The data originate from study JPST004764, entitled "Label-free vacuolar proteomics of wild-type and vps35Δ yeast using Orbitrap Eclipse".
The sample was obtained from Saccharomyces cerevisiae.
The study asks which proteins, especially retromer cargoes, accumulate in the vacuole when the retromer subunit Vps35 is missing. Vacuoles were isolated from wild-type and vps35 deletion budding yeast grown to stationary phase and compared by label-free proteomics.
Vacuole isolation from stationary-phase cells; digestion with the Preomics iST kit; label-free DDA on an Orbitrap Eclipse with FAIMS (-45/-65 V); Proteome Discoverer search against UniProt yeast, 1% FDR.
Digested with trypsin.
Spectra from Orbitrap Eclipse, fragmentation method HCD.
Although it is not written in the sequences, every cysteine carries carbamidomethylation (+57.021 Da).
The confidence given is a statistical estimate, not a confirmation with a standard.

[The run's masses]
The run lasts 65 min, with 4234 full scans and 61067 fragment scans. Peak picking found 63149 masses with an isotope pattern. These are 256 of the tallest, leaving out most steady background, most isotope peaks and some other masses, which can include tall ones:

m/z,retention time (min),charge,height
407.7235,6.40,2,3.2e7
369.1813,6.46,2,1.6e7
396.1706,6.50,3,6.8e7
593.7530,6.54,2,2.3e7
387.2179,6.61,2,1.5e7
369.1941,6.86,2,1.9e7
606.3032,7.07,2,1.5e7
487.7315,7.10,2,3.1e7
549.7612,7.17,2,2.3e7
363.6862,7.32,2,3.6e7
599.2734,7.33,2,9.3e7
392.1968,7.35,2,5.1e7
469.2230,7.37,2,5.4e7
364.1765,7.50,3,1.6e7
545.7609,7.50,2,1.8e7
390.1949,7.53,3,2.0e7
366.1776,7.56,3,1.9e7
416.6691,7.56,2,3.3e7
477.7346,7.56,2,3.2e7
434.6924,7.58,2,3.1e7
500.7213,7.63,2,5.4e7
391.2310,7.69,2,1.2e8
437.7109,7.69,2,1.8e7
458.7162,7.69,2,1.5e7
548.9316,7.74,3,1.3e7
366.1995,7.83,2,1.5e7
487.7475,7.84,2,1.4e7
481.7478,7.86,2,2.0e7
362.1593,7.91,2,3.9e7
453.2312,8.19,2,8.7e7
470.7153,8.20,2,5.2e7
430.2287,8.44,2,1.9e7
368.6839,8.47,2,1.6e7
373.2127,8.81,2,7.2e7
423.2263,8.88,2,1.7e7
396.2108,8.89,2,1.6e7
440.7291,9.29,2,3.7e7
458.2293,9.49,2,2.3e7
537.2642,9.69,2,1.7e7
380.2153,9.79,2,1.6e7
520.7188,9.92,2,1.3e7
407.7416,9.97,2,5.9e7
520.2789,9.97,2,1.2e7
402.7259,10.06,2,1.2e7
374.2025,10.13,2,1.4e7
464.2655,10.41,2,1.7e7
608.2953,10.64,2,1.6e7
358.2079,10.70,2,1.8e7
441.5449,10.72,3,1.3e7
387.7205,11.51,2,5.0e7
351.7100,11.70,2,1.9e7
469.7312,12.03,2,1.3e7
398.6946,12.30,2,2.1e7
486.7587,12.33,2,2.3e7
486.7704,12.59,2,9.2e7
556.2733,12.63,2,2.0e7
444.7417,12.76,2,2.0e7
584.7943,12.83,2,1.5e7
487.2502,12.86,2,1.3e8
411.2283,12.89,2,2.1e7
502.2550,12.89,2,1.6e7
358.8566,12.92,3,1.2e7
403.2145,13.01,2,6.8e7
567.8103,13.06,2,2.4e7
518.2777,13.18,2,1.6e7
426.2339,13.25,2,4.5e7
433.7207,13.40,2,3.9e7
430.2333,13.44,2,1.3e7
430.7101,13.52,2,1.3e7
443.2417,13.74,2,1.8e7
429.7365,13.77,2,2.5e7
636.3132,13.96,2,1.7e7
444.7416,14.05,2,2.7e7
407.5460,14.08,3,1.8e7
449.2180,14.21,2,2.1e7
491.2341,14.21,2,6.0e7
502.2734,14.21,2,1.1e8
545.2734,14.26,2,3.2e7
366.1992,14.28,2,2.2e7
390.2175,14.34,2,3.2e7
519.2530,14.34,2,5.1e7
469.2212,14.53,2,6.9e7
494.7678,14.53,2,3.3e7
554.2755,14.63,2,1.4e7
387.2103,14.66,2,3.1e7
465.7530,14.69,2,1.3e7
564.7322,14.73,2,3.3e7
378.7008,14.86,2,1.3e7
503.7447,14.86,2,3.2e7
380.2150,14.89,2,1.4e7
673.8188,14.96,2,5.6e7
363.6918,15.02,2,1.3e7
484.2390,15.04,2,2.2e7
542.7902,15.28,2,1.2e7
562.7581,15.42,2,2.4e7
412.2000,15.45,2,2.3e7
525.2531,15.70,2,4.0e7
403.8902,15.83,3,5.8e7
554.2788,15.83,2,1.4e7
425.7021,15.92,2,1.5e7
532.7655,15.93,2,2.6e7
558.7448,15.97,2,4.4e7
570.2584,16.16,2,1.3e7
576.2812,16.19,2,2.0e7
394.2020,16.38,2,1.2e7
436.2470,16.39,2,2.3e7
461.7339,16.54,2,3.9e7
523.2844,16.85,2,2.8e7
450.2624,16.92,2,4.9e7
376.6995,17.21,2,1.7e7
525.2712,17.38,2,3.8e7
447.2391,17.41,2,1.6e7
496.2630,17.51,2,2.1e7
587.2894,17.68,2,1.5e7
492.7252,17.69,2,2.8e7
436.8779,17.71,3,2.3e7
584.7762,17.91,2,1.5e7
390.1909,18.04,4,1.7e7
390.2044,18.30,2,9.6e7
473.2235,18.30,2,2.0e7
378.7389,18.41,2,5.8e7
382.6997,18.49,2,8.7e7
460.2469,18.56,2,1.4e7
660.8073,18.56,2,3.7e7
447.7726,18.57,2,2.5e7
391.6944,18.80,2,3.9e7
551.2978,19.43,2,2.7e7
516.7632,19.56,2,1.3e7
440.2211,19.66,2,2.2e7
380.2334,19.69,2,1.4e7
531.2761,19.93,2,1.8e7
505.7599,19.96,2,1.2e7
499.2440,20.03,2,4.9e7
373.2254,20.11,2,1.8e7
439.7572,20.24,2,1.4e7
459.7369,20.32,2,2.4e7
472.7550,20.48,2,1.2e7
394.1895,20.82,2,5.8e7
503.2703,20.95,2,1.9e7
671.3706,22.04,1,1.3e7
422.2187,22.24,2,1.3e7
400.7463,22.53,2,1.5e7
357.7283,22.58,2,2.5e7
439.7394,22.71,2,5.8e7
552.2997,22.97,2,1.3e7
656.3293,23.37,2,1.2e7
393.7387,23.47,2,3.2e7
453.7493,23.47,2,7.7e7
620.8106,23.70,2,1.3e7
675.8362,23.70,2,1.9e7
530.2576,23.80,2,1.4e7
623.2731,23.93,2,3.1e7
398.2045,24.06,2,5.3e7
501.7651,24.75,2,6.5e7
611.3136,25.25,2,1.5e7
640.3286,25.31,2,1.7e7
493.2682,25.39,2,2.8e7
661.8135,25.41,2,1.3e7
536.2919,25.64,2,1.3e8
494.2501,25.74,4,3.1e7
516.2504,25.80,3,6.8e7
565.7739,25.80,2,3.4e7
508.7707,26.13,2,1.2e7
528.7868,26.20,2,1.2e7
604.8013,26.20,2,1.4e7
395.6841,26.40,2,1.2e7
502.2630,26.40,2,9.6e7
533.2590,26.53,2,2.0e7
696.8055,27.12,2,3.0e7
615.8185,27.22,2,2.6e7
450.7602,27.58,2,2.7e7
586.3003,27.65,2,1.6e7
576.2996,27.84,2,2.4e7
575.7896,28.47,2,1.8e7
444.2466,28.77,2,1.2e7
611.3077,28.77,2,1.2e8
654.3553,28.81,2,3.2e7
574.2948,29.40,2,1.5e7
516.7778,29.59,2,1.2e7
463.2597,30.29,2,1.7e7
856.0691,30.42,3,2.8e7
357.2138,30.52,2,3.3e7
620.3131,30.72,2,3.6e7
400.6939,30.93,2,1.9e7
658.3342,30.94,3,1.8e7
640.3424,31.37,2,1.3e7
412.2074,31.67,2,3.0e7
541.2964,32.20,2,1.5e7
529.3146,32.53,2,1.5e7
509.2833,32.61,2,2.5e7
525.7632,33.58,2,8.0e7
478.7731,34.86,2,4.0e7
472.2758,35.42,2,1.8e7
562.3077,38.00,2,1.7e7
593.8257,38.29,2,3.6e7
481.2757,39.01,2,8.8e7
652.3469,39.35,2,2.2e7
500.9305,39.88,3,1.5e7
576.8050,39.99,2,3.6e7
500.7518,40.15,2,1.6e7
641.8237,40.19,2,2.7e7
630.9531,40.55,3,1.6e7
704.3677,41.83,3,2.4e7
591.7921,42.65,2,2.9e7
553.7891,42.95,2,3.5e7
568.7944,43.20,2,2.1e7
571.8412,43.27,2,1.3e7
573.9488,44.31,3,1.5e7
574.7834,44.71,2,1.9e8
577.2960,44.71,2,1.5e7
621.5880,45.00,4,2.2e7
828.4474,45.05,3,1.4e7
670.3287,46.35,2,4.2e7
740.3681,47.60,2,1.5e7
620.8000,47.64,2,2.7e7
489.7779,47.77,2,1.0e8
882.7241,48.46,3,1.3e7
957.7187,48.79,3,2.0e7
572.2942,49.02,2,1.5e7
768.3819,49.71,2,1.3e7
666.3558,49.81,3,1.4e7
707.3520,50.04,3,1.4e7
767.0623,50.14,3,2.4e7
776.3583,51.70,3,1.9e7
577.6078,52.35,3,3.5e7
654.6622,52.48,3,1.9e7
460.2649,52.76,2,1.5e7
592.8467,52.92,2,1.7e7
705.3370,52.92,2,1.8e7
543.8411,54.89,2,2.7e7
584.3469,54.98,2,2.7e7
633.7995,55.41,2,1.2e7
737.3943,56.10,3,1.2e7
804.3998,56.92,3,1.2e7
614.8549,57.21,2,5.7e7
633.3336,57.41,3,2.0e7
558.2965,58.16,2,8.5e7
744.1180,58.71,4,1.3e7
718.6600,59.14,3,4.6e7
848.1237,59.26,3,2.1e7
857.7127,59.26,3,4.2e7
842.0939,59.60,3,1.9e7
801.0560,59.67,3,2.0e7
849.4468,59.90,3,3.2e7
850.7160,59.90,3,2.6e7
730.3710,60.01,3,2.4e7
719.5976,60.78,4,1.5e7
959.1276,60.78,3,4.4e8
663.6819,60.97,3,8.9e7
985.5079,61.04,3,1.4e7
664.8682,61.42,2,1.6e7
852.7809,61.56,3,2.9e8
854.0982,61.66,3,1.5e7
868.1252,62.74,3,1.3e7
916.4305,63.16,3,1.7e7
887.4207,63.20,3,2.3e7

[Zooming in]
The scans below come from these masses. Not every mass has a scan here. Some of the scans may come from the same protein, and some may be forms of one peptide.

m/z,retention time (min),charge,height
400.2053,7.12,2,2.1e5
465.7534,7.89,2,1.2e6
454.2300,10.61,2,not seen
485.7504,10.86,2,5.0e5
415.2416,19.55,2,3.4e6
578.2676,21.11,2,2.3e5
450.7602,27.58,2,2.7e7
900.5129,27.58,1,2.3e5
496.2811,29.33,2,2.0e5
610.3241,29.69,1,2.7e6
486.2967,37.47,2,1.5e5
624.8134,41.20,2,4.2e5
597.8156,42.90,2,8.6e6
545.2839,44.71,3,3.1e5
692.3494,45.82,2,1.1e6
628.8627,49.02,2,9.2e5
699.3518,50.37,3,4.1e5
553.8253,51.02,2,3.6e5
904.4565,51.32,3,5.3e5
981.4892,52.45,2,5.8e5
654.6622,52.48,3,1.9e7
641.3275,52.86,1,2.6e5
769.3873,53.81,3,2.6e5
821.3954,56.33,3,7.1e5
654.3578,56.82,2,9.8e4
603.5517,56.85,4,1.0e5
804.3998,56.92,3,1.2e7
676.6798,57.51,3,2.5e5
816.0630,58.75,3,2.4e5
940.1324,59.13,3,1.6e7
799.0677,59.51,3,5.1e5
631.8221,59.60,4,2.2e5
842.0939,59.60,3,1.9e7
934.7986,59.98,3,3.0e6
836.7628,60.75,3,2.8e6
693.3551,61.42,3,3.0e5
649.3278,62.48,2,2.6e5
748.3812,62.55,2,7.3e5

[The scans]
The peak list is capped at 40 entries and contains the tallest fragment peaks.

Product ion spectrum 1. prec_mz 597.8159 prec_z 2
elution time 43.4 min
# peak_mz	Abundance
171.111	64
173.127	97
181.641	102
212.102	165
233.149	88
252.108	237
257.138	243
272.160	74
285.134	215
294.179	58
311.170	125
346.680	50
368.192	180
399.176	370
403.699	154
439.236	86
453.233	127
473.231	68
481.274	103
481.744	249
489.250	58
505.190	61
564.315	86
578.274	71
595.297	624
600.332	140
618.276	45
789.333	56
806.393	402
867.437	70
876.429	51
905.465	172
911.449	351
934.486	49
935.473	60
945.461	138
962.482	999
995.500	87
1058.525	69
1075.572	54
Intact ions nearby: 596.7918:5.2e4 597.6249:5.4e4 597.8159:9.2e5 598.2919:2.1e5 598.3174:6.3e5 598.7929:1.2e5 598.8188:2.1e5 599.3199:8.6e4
Call: NHFPVPNVGIT
Chance of being right: 0.99
Protein: Vacuolar aminopeptidase 1 (APE1, P14904)
Interpreted peaks:
233.15: y2
600.33: y6
252.11: b2
399.18: b3
595.30: b5
346.68: b6^2
806.39: b7
403.70: b7^2
905.47: b8
453.23: b8^2
962.48: b9
481.74: b9^2
1075.57: b10
272.16: y3-18
578.27: b5-17
945.46: b9-17
473.23: b9-17^2
934.49: a9
171.11: int(GI)
212.10: int(PN)
257.14: int(HF-28)
285.13: int(HF)
294.18: int(PVP)
311.17: int(VPN)
368.19: int(PNVG)
481.27: int(PNVGI)
564.32: int(PVPNVG)

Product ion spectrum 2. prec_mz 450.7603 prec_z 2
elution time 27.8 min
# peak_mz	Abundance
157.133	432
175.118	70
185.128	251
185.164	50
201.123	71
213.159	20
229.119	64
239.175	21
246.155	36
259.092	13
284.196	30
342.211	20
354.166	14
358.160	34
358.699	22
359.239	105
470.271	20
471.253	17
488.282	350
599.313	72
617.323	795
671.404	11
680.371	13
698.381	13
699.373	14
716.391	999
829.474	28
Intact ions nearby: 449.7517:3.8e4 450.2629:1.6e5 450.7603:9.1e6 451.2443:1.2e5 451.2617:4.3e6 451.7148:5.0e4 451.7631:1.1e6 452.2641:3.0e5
Call: ALVEELAR
Chance of being right: 0.99
Protein: Vacuolar aminopeptidase 1 (APE1, P14904)
Interpreted peaks:
175.12: y1
246.16: y2
359.24: y3
488.28: y4
617.32: y5
716.39: y6
358.70: y6^2
829.47: y7
185.13: b2
284.20: b3
342.21: y3-17
470.27: y4-18
471.25: y4-17
599.31: y5-18
698.38: y6-18
157.13: a2
185.16: int(LV-28)
201.12: int(VE-28)
213.16: int(LV)
229.12: int(VE)
259.09: int(EE)
358.16: int(VEE)

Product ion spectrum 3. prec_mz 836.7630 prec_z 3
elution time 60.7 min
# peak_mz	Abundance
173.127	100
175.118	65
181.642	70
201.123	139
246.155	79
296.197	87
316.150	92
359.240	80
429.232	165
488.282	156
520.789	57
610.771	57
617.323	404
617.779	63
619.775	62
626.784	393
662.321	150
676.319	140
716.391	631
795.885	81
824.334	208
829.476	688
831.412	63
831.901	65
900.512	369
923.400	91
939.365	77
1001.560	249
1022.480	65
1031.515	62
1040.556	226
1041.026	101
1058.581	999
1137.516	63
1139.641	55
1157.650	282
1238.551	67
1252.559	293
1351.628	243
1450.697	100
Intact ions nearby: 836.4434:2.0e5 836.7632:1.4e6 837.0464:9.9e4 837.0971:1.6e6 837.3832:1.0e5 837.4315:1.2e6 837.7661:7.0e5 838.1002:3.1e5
Compared with scan 2, the neutral mass is about 1607.76 Da heavier. Recurring here: that scan's y1, y2, y3, y4, y5, y6 and y7.
Call: LSLDPNGHMATDVVGTALVEELAR
Chance of being right: 0.99
Protein: Vacuolar aminopeptidase 1 (APE1, P14904)
Interpreted peaks:
175.12: y1
246.16: y2
359.24: y3
488.28: y4
617.32: y5
716.39: y6
829.48: y7
900.51: y8
1001.56: y9
1058.58: y10
1157.65: y11
201.12: b2
429.23: b4
1252.56: b12
626.78: b12^2
1351.63: b13
676.32: b13^2
1450.70: b14
520.79: y10-18^2
1139.64: y11-18
1031.52: y20-18^2
296.20: b3-18
617.78: b12-18^2
795.89: b16-18^2
173.13: a2
316.15: int(SLD)

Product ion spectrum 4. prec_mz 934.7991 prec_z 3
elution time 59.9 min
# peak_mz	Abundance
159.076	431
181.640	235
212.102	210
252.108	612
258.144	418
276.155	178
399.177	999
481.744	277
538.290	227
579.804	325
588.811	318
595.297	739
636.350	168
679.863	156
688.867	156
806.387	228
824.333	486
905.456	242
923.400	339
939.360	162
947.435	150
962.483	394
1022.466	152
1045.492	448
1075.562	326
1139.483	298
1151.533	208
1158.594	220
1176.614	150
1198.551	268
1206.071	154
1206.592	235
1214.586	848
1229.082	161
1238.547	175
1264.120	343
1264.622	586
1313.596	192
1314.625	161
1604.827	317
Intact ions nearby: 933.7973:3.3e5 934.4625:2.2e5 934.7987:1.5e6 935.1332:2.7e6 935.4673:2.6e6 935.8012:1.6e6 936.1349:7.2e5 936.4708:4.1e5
Against scan 1, this peptide measures about 1607.76 Da heavier. The peaks in common include scan 1's b2, b3, b5, b7, b8, b9, b9^2 and b10.
Call: NHFPVPNVGITLSLDPNGHMATDVVGT
Chance of being right: 0.99
Protein: Vacuolar aminopeptidase 1 (APE1, P14904)
Interpreted peaks:
276.16: y3
1198.55: y12
252.11: b2
399.18: b3
595.30: b5
806.39: b7
905.46: b8
962.48: b9
481.74: b9^2
1075.56: b10
538.29: b10^2
1176.61: b11
588.81: b11^2
688.87: b13^2
1604.83: b15
1214.59: b23^2
1264.12: b24^2
159.08: y2-18
258.14: y3-18
1158.59: b11-18
579.80: b11-18^2
636.35: b12-18^2
679.86: b13-18^2
1206.07: b23-17^2
212.10: int(PN)
1264.62: b24^2 iso1

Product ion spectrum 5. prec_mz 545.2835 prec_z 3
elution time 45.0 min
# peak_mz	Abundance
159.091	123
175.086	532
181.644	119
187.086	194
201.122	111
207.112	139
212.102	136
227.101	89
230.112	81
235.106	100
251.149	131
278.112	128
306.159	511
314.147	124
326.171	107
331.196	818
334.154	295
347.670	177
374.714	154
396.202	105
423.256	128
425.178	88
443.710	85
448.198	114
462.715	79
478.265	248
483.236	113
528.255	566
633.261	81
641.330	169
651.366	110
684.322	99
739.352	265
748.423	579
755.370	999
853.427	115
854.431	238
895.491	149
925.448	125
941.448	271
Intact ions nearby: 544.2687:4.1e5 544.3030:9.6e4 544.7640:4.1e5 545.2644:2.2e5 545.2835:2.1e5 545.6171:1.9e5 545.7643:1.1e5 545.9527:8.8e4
Call: HLYNPNFPEVYLK
Chance of being right: 0.99
Protein: Vacuolar aminopeptidase 1 (APE1, P14904)
Interpreted peaks:
423.26: y3
651.37: y5
748.42: y6
374.71: y6^2
895.49: y7
251.15: b2
528.26: b4
739.35: b6
443.71: b7^2
396.20: b3-18
483.24: b8-18^2
326.17: int(PEV)

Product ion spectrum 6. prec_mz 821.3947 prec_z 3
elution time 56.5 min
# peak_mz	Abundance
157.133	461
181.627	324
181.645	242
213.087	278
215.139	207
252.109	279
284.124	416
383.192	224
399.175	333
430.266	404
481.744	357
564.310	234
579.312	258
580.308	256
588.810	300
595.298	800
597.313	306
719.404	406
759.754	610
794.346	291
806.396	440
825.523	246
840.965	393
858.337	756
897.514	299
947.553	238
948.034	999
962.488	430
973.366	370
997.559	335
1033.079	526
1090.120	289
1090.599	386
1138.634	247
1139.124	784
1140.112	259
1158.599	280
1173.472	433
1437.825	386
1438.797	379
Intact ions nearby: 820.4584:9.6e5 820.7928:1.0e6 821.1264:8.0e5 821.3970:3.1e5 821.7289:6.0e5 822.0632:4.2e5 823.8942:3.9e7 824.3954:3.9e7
Compared with scan 4, the neutral mass is about 340.21 Da lighter. Shared peaks include scan 4's b2, b3, b5, b7, b9, b9^2 and b11^2. Moved by the same mass: scan 4's y12 to 858.34 (y8 here).
Call: NHFPVPNVGITLSLDPNGHM[Oxidation]ATD
Chance of being right: 0.90
Protein: Vacuolar aminopeptidase 1 (APE1, P14904)
Interpreted peaks:
858.34: y8
973.37: y9
1173.47: y11
252.11: b2
399.18: b3
595.30: b5
806.40: b7
962.49: b9
481.74: b9^2
588.81: b11^2
794.35: y8-64
1158.60: b11-18
564.31: int(PVPNVG)

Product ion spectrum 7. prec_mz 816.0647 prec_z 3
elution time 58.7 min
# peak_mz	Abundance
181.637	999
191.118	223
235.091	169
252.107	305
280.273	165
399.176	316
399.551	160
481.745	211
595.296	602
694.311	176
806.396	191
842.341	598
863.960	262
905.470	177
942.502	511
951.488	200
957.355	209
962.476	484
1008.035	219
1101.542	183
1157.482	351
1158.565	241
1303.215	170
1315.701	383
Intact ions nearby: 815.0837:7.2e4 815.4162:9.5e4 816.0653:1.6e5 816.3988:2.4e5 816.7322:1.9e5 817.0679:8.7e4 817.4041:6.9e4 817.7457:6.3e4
Compared with scan 6, this peptide measures about 15.99 Da lighter. The peaks in common include scan 6's b2, b3, b5, b7, b9 and b9^2. Shifted by that mass: that scan's y8 to 842.34, y9 to 957.36, y11 to 1157.48.
Call: NHFPVPNVGITLSLDPNGHMATD
Chance of being right: 0.90
Protein: Vacuolar aminopeptidase 1 (APE1, P14904)
Interpreted peaks:
235.09: y2
842.34: y8
957.36: y9
1157.48: y11
252.11: b2
399.18: b3
595.30: b5
806.40: b7
905.47: b8
962.48: b9
481.75: b9^2

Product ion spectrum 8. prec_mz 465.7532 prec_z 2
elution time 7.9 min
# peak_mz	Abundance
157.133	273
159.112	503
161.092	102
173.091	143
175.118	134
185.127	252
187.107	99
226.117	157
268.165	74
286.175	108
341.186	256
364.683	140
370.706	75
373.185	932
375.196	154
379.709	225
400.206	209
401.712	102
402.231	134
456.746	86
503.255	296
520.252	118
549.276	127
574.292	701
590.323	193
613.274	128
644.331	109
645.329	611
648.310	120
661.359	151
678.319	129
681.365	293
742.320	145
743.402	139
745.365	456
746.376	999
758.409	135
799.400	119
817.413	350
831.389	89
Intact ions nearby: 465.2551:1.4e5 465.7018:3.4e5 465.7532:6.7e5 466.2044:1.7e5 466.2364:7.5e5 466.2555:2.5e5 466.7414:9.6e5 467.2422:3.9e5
Call: LATAAQAER
Chance of being right: 0.99
Protein: Isocitrate dehydrogenase [NAD] subunit 1, mitochondrial (IDH1, P28834)
Interpreted peaks:
175.12: y1
375.20: y3
503.26: y4
574.29: y5
645.33: y6
746.38: y7
817.41: y8
185.13: b2
286.18: b3
364.68: y7-18^2
799.40: y8-18
400.21: y8-18^2
268.17: b3-18
157.13: a2
456.75: parent-18^2
173.09: int(AT)

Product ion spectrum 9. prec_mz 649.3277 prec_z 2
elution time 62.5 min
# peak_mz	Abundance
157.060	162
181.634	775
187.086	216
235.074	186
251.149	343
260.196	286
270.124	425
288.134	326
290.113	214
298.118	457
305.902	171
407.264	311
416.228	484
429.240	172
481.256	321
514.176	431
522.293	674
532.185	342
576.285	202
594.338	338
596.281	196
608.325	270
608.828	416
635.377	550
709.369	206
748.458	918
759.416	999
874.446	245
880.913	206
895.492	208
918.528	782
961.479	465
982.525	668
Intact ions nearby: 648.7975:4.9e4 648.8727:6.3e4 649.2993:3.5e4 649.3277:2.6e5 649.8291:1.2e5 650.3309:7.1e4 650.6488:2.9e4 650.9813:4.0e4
Call: EWSM[Oxidation]LLDFLK
Chance of being right: 0.99
Protein: Protein MON2 (MON2, P48563)
Interpreted peaks:
260.20: y2
407.26: y3
522.29: y4
635.38: y5
748.46: y6
895.49: y7
982.53: y8
918.53: y8-64
298.12: b2-18
532.19: b4-18
288.13: a2

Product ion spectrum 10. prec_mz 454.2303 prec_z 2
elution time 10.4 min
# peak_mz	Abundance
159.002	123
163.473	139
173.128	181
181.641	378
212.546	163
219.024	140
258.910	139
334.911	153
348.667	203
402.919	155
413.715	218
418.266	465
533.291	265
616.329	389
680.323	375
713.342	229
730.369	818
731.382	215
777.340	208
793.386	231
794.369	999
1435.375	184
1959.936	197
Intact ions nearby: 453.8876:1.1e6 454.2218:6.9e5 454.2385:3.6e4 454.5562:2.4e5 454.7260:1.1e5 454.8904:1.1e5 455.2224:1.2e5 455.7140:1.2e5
Call: INM[Oxidation]DTGLK
Chance of being right: 0.99
Protein: Nucleotide exchange factor SIL1 (SIL1, Q08199)
Interpreted peaks:
418.27: y4
533.29: y5
680.32: y6
794.37: y7
616.33: y6-64
730.37: y7-64
777.34: y7-17

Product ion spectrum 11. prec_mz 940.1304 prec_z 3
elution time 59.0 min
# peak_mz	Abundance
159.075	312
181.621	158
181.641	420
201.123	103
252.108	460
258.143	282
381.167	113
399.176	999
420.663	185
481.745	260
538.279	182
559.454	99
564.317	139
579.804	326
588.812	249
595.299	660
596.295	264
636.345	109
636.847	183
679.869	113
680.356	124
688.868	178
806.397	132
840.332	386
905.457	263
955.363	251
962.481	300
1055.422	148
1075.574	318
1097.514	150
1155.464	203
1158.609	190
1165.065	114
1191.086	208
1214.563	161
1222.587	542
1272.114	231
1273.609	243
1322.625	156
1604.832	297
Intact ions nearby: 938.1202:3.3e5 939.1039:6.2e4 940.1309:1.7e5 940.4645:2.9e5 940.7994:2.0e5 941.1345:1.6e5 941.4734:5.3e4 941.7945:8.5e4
Relative to scan 4, the neutral mass is about 15.99 Da heavier. Recurring here: that scan's b8, b9, b9^2, b10, b10^2, b11^2, b13^2 and b15. Moved by the same mass, divided by the ion's charge: that scan's b23^2 to 1222.59, b24^2 to 1272.11, y12 to 1214.56.
Call: NHFPVPNVGITLSLDPNGHM[Oxidation]ATDVVGT
Chance of being right: 0.99
Protein: Vacuolar aminopeptidase 1 (APE1, P14904)
Interpreted peaks:
1214.56: y12
252.11: b2
399.18: b3
595.30: b5
806.40: b7
905.46: b8
962.48: b9
481.75: b9^2
1075.57: b10
538.28: b10^2
588.81: b11^2
688.87: b13^2
1604.83: b15
1165.07: b22^2
1222.59: b23^2
1272.11: b24^2
159.08: y2-18
258.14: y3-18
381.17: b3-18
1158.61: b11-18
579.80: b11-18^2
636.35: b12-18^2
636.85: b12-17^2
679.87: b13-18^2
680.36: b13-17^2
201.12: int(LS)

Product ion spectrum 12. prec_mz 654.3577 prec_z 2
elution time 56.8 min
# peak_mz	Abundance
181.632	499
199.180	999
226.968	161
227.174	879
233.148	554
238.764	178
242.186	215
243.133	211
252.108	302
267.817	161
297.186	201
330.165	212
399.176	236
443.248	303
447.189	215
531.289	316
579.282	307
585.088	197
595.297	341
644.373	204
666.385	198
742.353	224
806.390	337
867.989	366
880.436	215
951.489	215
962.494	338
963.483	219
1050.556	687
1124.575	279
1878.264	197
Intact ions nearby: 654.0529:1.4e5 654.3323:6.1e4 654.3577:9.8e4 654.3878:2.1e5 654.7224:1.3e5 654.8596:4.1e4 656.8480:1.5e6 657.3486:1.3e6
Relative to scan 1, the neutral mass is about 113.08 Da heavier. The peaks in common include scan 1's b2, b3, b5 and b7.
Call: NHFPVPNVGITL
Chance of being right: 0.99
Protein: Vacuolar aminopeptidase 1 (APE1, P14904)
Interpreted peaks:
233.15: y2
252.11: b2
399.18: b3
595.30: b5
806.39: b7

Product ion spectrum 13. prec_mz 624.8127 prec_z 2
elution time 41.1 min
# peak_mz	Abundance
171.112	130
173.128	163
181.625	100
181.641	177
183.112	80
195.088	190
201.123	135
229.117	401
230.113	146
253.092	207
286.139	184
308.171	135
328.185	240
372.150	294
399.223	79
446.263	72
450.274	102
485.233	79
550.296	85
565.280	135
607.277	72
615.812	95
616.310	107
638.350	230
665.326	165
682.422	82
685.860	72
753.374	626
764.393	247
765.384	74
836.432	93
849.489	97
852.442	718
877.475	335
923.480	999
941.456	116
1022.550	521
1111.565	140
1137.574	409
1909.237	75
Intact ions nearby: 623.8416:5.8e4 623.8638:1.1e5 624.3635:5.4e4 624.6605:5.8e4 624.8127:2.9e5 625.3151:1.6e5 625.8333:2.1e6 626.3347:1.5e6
Call: HGILEDVIHDT
Chance of being right: 0.99
Protein: Carboxypeptidase Y inhibitor (TFS1, P14306)
Interpreted peaks:
372.15: y3
485.23: y4
941.46: y8
1111.57: y10
195.09: b2
308.17: b3
550.30: b5
665.33: b6
764.39: b7
877.48: b8
565.28: b10^2
615.81: parent-18^2
328.19: int(DVI)
616.31: parent-18^2 iso1

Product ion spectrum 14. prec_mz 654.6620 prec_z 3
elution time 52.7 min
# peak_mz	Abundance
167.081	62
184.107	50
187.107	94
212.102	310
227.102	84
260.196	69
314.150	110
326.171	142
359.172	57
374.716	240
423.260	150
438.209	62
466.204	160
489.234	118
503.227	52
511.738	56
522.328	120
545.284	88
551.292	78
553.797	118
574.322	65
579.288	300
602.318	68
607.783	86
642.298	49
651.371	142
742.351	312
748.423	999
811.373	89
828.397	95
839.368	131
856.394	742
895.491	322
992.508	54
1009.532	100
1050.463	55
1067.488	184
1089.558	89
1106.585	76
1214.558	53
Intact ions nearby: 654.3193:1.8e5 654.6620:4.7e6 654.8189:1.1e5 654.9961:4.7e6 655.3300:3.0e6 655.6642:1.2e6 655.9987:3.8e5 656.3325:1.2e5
Against scan 5, the neutral mass is about 328.14 Da heavier. The peaks in common include scan 5's y3, y5, y6, y6^2 and y7. Shifted by that mass, divided by the ion's charge: scan 5's b2 to 579.29 (b5 here), b4 to 856.39 (b7 here), b6 to 1067.49 (b9 here), b7^2 to 607.78 (b10^2 here).
Call: DVNHLYNPNFPEVYLK
Chance of being right: 0.99
Protein: Vacuolar aminopeptidase 1 (APE1, P14904)
Interpreted peaks:
260.20: y2
423.26: y3
522.33: y4
651.37: y5
748.42: y6
374.72: y6^2
895.49: y7
1009.53: y8
1106.59: y9
553.80: y9^2
466.20: b4
579.29: b5
742.35: b6
856.39: b7
1067.49: b9
1214.56: b10
607.78: b10^2
992.51: y8-17
1089.56: y9-17
545.28: y9-17^2
839.37: b7-17
1050.46: b9-17
187.11: a2
438.21: a4
551.29: a5
828.40: a7
184.11: int(NP-28)
212.10: int(NP)
227.10: int(PE)
326.17: int(PEV)
359.17: int(PNF)
489.23: int(PEVY)
602.32: int(PEVYL)

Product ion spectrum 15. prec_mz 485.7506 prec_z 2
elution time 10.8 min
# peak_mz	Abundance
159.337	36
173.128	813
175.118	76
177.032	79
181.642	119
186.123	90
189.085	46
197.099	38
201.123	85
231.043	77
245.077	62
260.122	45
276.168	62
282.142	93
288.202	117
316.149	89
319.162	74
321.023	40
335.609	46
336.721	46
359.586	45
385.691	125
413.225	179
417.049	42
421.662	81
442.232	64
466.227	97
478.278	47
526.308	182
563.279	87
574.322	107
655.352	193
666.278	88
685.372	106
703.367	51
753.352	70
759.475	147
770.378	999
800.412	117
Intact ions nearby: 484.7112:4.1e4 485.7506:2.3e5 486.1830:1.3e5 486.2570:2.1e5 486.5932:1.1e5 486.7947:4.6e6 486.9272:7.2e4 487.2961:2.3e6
Call: SIDELHTR
Chance of being right: 0.99
Protein: Nucleotide exchange factor SIL1 (SIL1, Q08199)
Interpreted peaks:
175.12: y1
276.17: y2
413.23: y3
526.31: y4
655.35: y5
770.38: y6
385.69: y6^2
442.23: y7^2
201.12: b2
316.15: b3
753.35: y6-17
173.13: a2
245.08: int(DE)

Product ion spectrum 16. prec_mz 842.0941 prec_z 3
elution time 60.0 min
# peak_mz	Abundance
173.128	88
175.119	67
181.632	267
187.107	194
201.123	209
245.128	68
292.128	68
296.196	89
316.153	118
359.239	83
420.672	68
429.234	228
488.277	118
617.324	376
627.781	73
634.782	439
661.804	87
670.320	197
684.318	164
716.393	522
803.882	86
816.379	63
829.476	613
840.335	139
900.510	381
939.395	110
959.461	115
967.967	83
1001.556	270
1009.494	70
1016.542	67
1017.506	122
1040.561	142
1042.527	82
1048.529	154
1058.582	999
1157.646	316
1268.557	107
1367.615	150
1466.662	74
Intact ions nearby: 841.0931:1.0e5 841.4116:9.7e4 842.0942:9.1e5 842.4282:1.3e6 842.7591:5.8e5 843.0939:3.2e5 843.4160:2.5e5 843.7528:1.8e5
Compared with scan 3, this peptide measures about 15.99 Da heavier. Recurring here: scan 3's y4, y5, y6, y7, y8, y9, y10 and y11. Moved by the same mass, divided by the ion's charge: scan 3's b12 to 1268.56, b12^2 to 634.78, b13 to 1367.62, b13^2 to 684.32.
Call: LSLDPNGHM[Oxidation]ATDVVGTALVEELAR
Chance of being right: 0.99
Protein: Vacuolar aminopeptidase 1 (APE1, P14904)
Interpreted peaks:
175.12: y1
359.24: y3
488.28: y4
617.32: y5
716.39: y6
829.48: y7
900.51: y8
1001.56: y9
1058.58: y10
1157.65: y11
1048.53: y20^2
201.12: b2
429.23: b4
1268.56: b12
634.78: b12^2
1367.62: b13
684.32: b13^2
1040.56: y10-18
296.20: b3-18
803.88: b16-18^2
173.13: a2
316.15: int(SLD)

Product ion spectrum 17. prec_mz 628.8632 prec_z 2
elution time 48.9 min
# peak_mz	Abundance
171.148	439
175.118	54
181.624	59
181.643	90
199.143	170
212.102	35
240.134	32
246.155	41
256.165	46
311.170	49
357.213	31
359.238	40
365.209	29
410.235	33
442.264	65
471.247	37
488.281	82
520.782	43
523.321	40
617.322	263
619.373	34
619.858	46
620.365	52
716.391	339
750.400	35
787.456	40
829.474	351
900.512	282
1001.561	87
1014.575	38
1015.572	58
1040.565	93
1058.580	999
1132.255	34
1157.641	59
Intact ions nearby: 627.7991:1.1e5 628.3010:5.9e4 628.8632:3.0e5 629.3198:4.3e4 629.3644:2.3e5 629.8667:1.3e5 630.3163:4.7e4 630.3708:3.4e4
Relative to scan 2, the neutral mass is about 356.21 Da heavier. The peaks in common include scan 2's y1, y2, y3, y4, y5, y6 and y7.
Call: VVGTALVEELAR
Chance of being right: 0.99
Protein: Vacuolar aminopeptidase 1 (APE1, P14904)
Interpreted peaks:
175.12: y1
246.16: y2
359.24: y3
488.28: y4
617.32: y5
716.39: y6
829.47: y7
900.51: y8
1001.56: y9
1058.58: y10
1157.64: y11
199.14: b2
256.17: b3
357.21: b4
1040.57: y10-18
410.24: b5-18
523.32: b6-18
171.15: a2
619.86: parent-18^2
620.37: parent-18^2 iso1

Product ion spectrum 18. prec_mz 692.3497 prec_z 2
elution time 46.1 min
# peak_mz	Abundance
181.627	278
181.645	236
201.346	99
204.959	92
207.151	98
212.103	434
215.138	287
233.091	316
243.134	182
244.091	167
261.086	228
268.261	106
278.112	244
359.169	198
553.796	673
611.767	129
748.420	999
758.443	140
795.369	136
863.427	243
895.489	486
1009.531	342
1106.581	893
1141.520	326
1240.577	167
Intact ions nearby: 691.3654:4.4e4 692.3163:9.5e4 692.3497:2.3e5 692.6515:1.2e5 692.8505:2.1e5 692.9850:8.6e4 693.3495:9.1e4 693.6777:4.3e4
Compared with scan 5, the neutral mass is about 250.14 Da lighter. Shared peaks include scan 5's y6 and y7. Shifted by that mass: that scan's b4 to 278.11 (b2 here).
Call: YNPNFPEVYLK
Chance of being right: 0.90
Protein: Vacuolar aminopeptidase 1 (APE1, P14904)
Interpreted peaks:
748.42: y6
895.49: y7
1009.53: y8
1106.58: y9
553.80: y9^2
278.11: b2
261.09: b2-17
212.10: int(NP)
359.17: int(PNF)

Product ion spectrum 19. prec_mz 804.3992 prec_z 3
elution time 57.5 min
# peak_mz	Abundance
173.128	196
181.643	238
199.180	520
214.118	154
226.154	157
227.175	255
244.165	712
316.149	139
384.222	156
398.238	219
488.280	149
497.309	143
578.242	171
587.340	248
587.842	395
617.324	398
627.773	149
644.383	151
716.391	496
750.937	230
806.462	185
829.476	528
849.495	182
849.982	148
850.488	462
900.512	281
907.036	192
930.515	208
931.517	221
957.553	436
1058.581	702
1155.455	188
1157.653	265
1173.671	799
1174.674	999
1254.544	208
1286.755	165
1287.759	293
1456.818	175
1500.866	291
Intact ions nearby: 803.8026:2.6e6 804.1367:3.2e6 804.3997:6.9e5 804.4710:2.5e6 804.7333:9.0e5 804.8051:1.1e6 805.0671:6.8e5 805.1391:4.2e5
Compared with scan 16, this peptide measures about 113.08 Da lighter. Recurring here: that scan's y4, y5, y6, y7, y8, y10 and y11. Moved by the same mass, divided by the ion's charge: that scan's b4 to 316.15 (b3 here), b12^2 to 578.24 (b11^2 here), b13 to 1254.54 (b12 here), b13^2 to 627.77 (b12^2 here).
Call: SLDPNGHM[Oxidation]ATDVVGTALVEELAR
Chance of being right: 0.90
Protein: Vacuolar aminopeptidase 1 (APE1, P14904)
Interpreted peaks:
488.28: y4
617.32: y5
716.39: y6
829.48: y7
900.51: y8
1058.58: y10
1157.65: y11
316.15: b3
578.24: b11^2
1254.54: b12
627.77: b12^2
173.13: a2

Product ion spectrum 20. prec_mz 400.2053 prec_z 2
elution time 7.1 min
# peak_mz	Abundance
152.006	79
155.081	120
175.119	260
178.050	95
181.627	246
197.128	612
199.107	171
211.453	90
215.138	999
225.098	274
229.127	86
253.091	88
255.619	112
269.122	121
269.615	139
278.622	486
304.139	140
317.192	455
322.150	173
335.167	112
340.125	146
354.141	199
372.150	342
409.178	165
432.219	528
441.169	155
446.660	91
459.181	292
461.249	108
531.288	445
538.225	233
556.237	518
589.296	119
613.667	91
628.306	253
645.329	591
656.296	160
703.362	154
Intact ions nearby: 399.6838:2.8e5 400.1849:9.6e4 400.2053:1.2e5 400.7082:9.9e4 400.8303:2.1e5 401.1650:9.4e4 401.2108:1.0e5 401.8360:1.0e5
Call: GPNVDAAR
Chance of being right: 0.99
Protein: Uncharacterized protein YNL134C (YNL134C, P53912)
Interpreted peaks:
175.12: y1
317.19: y3
432.22: y4
531.29: y5
645.33: y6
155.08: b2
269.12: b3
229.13: y2-17
628.31: y6-17

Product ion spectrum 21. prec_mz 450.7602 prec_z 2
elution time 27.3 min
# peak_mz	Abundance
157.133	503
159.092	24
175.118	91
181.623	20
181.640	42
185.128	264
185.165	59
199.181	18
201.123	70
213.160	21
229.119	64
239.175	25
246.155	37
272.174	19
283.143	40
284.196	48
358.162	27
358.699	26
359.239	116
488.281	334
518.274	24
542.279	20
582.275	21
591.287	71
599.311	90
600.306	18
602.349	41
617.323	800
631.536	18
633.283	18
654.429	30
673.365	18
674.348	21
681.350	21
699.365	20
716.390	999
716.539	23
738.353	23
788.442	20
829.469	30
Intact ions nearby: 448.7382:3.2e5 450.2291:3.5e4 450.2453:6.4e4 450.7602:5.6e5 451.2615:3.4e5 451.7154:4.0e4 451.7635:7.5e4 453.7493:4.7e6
Same precursor as scan 2 and at about the same time. Recurring here: that scan's y1, y2, y3, y4, y5, y6, y6^2 and y7.
Call: ALVEELAR
Chance of being right: 0.99
Protein: Vacuolar aminopeptidase 1 (APE1, P14904)
Interpreted peaks:
175.12: y1
246.16: y2
359.24: y3
488.28: y4
617.32: y5
716.39: y6
358.70: y6^2
829.47: y7
185.13: b2
284.20: b3
542.28: b5
599.31: y5-18
699.37: y6-17
157.13: a2
185.17: int(LV-28)
201.12: int(VE-28)
213.16: int(LV)
229.12: int(VE)
358.16: int(VEE)

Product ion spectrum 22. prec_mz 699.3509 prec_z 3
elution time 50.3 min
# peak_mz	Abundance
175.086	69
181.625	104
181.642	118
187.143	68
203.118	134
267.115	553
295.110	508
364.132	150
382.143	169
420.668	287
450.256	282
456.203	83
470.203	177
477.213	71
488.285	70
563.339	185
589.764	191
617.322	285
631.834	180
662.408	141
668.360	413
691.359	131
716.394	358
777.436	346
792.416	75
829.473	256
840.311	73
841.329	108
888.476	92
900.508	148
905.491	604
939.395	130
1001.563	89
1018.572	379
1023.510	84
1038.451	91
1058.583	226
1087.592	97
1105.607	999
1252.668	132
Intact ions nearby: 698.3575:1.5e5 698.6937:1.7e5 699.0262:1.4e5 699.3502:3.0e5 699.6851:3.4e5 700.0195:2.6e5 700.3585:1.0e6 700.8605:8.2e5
Relative to scan 19, this peptide measures about 315.14 Da lighter. Shared peaks include that scan's y4, y5, y6, y7, y8 and y10. Shifted by that mass, divided by the ion's charge: scan 19's b11^2 to 420.67 (b8^2 here), b12 to 939.40 (b9 here), b12^2 to 470.20 (b9^2 here).
Call: PNGHM[Oxidation]ATDVVGTALVEELAR
Chance of being right: 0.90
Protein: Vacuolar aminopeptidase 1 (APE1, P14904)
Interpreted peaks:
488.29: y4
617.32: y5
716.39: y6
829.47: y7
900.51: y8
1001.56: y9
1058.58: y10
420.67: b8^2
939.40: b9
470.20: b9^2
1038.45: b10
589.76: b12-18^2

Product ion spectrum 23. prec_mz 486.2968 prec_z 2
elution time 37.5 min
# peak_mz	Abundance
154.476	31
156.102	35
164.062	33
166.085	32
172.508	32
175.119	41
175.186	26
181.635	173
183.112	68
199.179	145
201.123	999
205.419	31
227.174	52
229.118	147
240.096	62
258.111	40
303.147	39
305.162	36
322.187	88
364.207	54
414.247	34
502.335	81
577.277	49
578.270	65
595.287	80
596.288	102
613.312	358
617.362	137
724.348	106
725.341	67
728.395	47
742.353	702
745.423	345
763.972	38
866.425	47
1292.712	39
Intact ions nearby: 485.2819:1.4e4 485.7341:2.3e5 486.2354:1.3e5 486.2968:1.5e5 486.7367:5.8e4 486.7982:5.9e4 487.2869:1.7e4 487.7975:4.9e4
Call: LLQDLTIR
Chance of being right: 0.50
Competing matches: LLQDITLR (0.50)
Protein: DNA mismatch repair protein MSH6 (MSH6, Q03834) (or a close relative)
Interpreted peaks for the leading candidate:
175.12: y1
502.34: y4
617.36: y5
745.42: y6
227.17: b2
728.40: y6-17
364.21: y6-18^2
199.18: a2

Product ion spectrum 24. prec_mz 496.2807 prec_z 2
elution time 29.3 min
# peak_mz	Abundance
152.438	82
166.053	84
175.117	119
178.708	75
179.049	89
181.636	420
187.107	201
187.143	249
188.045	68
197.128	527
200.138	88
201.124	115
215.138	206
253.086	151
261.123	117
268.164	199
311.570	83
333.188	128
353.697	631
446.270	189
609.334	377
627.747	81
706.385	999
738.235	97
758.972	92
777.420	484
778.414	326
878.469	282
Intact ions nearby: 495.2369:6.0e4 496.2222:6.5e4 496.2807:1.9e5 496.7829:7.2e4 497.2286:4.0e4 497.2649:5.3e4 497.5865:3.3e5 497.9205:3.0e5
Call: LTAPYLSAR
Chance of being right: 0.99
Protein: Protein MON2 (MON2, P48563)
Interpreted peaks:
175.12: y1
333.19: y3
446.27: y4
609.33: y5
706.39: y6
353.70: y6^2
777.42: y7
878.47: y8
215.14: b2
197.13: b2-18
268.16: b3-18
187.14: a2
201.12: int(LS)
261.12: int(PY)

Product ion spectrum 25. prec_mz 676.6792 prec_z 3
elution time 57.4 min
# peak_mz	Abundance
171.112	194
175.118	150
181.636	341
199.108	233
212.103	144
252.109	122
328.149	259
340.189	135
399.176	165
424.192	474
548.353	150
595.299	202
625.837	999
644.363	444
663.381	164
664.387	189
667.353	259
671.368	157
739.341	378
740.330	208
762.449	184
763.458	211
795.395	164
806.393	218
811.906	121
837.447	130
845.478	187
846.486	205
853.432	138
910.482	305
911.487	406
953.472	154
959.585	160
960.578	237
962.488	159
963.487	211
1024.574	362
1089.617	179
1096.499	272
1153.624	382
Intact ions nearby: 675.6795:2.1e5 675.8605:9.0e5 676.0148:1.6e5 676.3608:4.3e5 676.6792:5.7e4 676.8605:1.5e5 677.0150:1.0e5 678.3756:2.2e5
Against scan 7, the neutral mass is about 418.16 Da lighter. Shared peaks include scan 7's b2, b3, b5, b7 and b9. Shifted by that mass: that scan's y8 to 424.19 (y4 here), y11 to 739.34 (y7 here).
Call: NHFPVPNVGITLSLDPNGH
Chance of being right: 0.90
Protein: Vacuolar aminopeptidase 1 (APE1, P14904)
Interpreted peaks:
424.19: y4
739.34: y7
953.47: y9
252.11: b2
399.18: b3
595.30: b5
806.39: b7
962.49: b9

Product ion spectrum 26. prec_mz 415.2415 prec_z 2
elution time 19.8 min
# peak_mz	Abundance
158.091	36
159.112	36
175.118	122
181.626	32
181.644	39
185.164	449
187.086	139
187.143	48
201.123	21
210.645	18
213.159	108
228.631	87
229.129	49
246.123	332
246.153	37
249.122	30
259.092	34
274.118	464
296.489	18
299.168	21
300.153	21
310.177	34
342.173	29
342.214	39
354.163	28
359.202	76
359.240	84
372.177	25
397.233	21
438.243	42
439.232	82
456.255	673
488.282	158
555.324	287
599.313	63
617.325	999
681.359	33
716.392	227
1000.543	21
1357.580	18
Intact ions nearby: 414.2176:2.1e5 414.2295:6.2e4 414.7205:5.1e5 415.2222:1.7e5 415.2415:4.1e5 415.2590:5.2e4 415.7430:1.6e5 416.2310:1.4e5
Compared with scan 21, the neutral mass is about 71.04 Da lighter. Recurring here: that scan's y1, y2, y3, y4, y5 and y6. Moved by the same mass: scan 21's b3 to 213.16 (b2 here).
Call: LVEELAR
Chance of being right: 0.99
Protein: Vacuolar aminopeptidase 1 (APE1, P14904) (or a close relative)
Interpreted peaks:
175.12: y1
246.15: y2
359.24: y3
488.28: y4
617.33: y5
716.39: y6
213.16: b2
158.09: y1-17
229.13: y2-17
342.21: y3-17
599.31: y5-18
185.16: a2
259.09: int(EE)
354.16: int(EEL-18)
372.18: int(EEL)

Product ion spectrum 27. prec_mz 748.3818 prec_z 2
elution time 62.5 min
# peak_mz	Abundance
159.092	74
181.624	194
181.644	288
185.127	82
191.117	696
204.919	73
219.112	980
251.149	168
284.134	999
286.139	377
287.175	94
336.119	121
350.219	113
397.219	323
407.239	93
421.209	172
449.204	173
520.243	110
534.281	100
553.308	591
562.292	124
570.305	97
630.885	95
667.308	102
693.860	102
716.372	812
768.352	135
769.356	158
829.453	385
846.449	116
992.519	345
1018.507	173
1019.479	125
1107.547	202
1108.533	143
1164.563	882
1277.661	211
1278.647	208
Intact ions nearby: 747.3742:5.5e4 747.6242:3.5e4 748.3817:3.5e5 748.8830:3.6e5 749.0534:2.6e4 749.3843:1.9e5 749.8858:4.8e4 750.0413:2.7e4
Call: FAIGDYIYGVIHGA
Chance of being right: 0.99
Protein: Uncharacterized protein YNL134C (YNL134C, P53912)
Interpreted peaks:
284.13: y3
397.22: y4
553.31: y6
716.37: y7
829.45: y8
992.52: y9
1107.55: y10
1164.56: y11
1277.66: y12
219.11: b2
667.31: b6
191.12: a2
185.13: int(AI)
251.15: int(IH)
286.14: int(IGD)
336.12: int(GDY)
350.22: int(VIH)
407.24: int(GVIH)
449.20: int(IGDY)

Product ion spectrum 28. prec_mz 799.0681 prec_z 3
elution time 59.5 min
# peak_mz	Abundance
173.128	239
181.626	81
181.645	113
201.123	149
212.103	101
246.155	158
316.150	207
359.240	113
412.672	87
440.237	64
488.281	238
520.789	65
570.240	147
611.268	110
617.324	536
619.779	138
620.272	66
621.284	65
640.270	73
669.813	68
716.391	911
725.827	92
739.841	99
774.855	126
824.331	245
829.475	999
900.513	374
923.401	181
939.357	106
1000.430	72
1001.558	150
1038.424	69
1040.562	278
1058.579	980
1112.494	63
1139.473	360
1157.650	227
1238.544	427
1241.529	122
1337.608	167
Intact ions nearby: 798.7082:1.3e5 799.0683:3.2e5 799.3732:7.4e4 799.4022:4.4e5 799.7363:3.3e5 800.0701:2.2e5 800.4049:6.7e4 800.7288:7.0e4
Compared with scan 19, the neutral mass is about 15.99 Da lighter. Recurring here: scan 19's b3, y4, y5, y6, y7, y8, y10 and y11. Shifted by that mass, divided by the ion's charge: scan 19's b11^2 to 570.24, b12 to 1238.54, b12^2 to 619.78.
Call: SLDPNGHMATDVVGTALVEELAR
Chance of being right: 0.99
Protein: Vacuolar aminopeptidase 1 (APE1, P14904)
Interpreted peaks:
246.16: y2
359.24: y3
488.28: y4
617.32: y5
716.39: y6
829.48: y7
900.51: y8
1001.56: y9
1058.58: y10
1157.65: y11
201.12: b2
316.15: b3
923.40: b9
1139.47: b11
570.24: b11^2
1238.54: b12
619.78: b12^2
1337.61: b13
1040.56: y10-18
520.79: y10-18^2
774.86: b16-18^2
173.13: a2
212.10: int(PN)

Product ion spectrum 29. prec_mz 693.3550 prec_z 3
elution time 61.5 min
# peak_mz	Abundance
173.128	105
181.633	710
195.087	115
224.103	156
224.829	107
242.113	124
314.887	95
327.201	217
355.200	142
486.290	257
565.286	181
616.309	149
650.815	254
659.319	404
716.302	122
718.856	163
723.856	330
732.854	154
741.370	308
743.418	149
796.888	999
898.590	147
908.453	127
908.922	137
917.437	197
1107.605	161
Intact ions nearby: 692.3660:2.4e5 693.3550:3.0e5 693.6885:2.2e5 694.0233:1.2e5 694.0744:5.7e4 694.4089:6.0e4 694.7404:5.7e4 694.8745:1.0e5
Call: HGILEDVIHDTSFQPSGIL
Chance of being right: 0.90
Protein: Carboxypeptidase Y inhibitor (TFS1, P14306)
Interpreted peaks:
486.29: y5
195.09: b2
565.29: b10^2
659.32: b12^2
732.85: b13^2
796.89: b14^2
917.44: b17^2
743.42: y7-18
723.86: b13-18^2
908.92: b17-17^2
224.10: int(PSG-18)
242.11: int(PSG)

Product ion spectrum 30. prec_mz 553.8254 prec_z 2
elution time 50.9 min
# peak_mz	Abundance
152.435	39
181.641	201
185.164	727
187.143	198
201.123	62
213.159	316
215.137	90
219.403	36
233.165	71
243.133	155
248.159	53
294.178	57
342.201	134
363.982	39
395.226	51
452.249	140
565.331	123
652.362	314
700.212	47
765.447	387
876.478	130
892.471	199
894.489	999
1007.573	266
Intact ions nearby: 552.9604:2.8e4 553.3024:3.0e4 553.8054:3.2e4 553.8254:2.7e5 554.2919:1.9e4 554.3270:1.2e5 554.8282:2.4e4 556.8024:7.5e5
Call: VLELSLGFTK
Chance of being right: 0.99
Protein: Protein MON2 (MON2, P48563)
Interpreted peaks:
248.16: y2
395.23: y3
452.25: y4
565.33: y5
652.36: y6
765.45: y7
894.49: y8
1007.57: y9
213.16: b2
342.20: b3
876.48: y8-18
185.16: a2
201.12: int(LS)
215.14: int(LE-28)
243.13: int(LE)

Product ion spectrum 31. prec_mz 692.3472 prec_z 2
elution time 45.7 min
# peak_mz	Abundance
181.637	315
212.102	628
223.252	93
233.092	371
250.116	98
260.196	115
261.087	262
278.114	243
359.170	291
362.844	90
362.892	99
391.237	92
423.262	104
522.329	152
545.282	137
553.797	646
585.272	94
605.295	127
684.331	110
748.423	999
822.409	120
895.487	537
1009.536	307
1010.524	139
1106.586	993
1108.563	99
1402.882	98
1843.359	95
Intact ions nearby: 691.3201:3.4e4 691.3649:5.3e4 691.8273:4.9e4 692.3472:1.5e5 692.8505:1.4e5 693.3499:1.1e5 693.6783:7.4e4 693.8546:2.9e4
The same precursor as scan 18 and at about the same time. The peaks in common include scan 18's b2, y6, y7, y8, y9 and y9^2.
Call: YNPNFPEVYLK
Chance of being right: 0.99
Protein: Vacuolar aminopeptidase 1 (APE1, P14904)
Interpreted peaks:
260.20: y2
423.26: y3
522.33: y4
748.42: y6
895.49: y7
1009.54: y8
1106.59: y9
553.80: y9^2
278.11: b2
545.28: y9-17^2
261.09: b2-17
250.12: a2
212.10: int(NP)
359.17: int(PNF)
684.33: int(PNFPEV)

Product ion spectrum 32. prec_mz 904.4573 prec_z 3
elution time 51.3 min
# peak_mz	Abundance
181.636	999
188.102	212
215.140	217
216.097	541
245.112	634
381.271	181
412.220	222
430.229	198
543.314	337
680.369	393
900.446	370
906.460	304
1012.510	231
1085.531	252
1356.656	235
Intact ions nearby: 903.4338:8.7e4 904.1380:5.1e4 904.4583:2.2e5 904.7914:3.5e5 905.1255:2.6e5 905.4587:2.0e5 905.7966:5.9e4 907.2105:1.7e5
Call: NTLTLEQTNLNLNNDIGYHPLDAK
Chance of being right: 0.90
Protein: Protein MON2 (MON2, P48563)
Interpreted peaks:
680.37: y6
900.45: y8
1356.66: y12
216.10: b2
430.23: b4
543.31: b5
412.22: b4-18
188.10: a2
215.14: int(TL)

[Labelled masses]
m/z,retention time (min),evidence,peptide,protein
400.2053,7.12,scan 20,GPNVDAAR,YNL134C
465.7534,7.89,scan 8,LATAAQAER,IDH1
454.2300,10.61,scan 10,INM[Oxidation]DTGLK,SIL1
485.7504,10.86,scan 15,SIDELHTR,SIL1
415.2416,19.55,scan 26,LVEELAR,APE1 (or a close relative)
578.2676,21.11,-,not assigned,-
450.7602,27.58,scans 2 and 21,ALVEELAR,APE1
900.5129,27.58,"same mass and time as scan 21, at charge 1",ALVEELAR,APE1
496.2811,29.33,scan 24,LTAPYLSAR,MON2
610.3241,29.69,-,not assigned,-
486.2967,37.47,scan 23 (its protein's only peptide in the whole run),LLQDLTIR (I or L uncertain),MSH6 (or a close relative) (rests on one peptide)
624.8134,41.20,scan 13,HGILEDVIHDT,TFS1
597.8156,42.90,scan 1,NHFPVPNVGIT,APE1
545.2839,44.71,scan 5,HLYNPNFPEVYLK,APE1
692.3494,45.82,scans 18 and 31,YNPNFPEVYLK,APE1
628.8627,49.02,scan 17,VVGTALVEELAR,APE1
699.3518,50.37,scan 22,PNGHM[Oxidation]ATDVVGTALVEELAR,APE1
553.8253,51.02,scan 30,VLELSLGFTK,MON2
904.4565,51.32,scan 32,NTLTLEQTNLNLNNDIGYHPLDAK,MON2
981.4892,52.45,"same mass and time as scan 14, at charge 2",DVNHLYNPNFPEVYLK,APE1
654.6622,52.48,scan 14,DVNHLYNPNFPEVYLK,APE1
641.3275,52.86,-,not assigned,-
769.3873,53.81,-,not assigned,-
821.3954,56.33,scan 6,NHFPVPNVGITLSLDPNGHM[Oxidation]ATD,APE1
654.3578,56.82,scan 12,NHFPVPNVGITL,APE1
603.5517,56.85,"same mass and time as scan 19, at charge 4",SLDPNGHM[Oxidation]ATDVVGTALVEELAR,APE1
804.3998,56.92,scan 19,SLDPNGHM[Oxidation]ATDVVGTALVEELAR,APE1
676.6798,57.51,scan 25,NHFPVPNVGITLSLDPNGH,APE1
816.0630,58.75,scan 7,NHFPVPNVGITLSLDPNGHMATD,APE1
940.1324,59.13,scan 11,NHFPVPNVGITLSLDPNGHM[Oxidation]ATDVVGT,APE1
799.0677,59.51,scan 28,SLDPNGHMATDVVGTALVEELAR,APE1
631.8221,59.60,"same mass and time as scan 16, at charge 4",LSLDPNGHM[Oxidation]ATDVVGTALVEELAR,APE1
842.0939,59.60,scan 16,LSLDPNGHM[Oxidation]ATDVVGTALVEELAR,APE1
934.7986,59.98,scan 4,NHFPVPNVGITLSLDPNGHMATDVVGT,APE1
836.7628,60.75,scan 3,LSLDPNGHMATDVVGTALVEELAR,APE1
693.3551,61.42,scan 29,HGILEDVIHDTSFQPSGIL,TFS1
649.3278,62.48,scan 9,EWSM[Oxidation]LLDFLK,MON2
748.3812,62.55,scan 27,FAIGDYIYGVIHGA,YNL134C

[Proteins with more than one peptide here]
- Scans 1, 2, 3, 4, 5, 6, 7, 11, 12, 14, 16, 17, 18, 19, 21, 22, 25, 26, 28 and 31: 14 peptides of Vacuolar aminopeptidase 1 (APE1, P14904). These scans cover residues 385-435 of its 514 residues. 1 of the peptides could also come from a close relative.
- Scans 9, 24, 30 and 32: 4 peptides of Protein MON2 (MON2, P48563). These scans cover residues 704-727, 1122-1131, 1534-1542 and 1625-1634 of its 1636 residues.
- Scans 10 and 15: 2 peptides of Nucleotide exchange factor SIL1 (SIL1, Q08199). These scans cover residues 85-92 and 335-342 of its 421 residues.
- Scans 13 and 29: 2 peptides of Carboxypeptidase Y inhibitor (TFS1, P14306). These scans cover residues 18-36 of its 219 residues.
- Scans 20 and 27: 2 peptides of Uncharacterized protein YNL134C (YNL134C, P53912). These scans cover residues 75-96 of its 376 residues.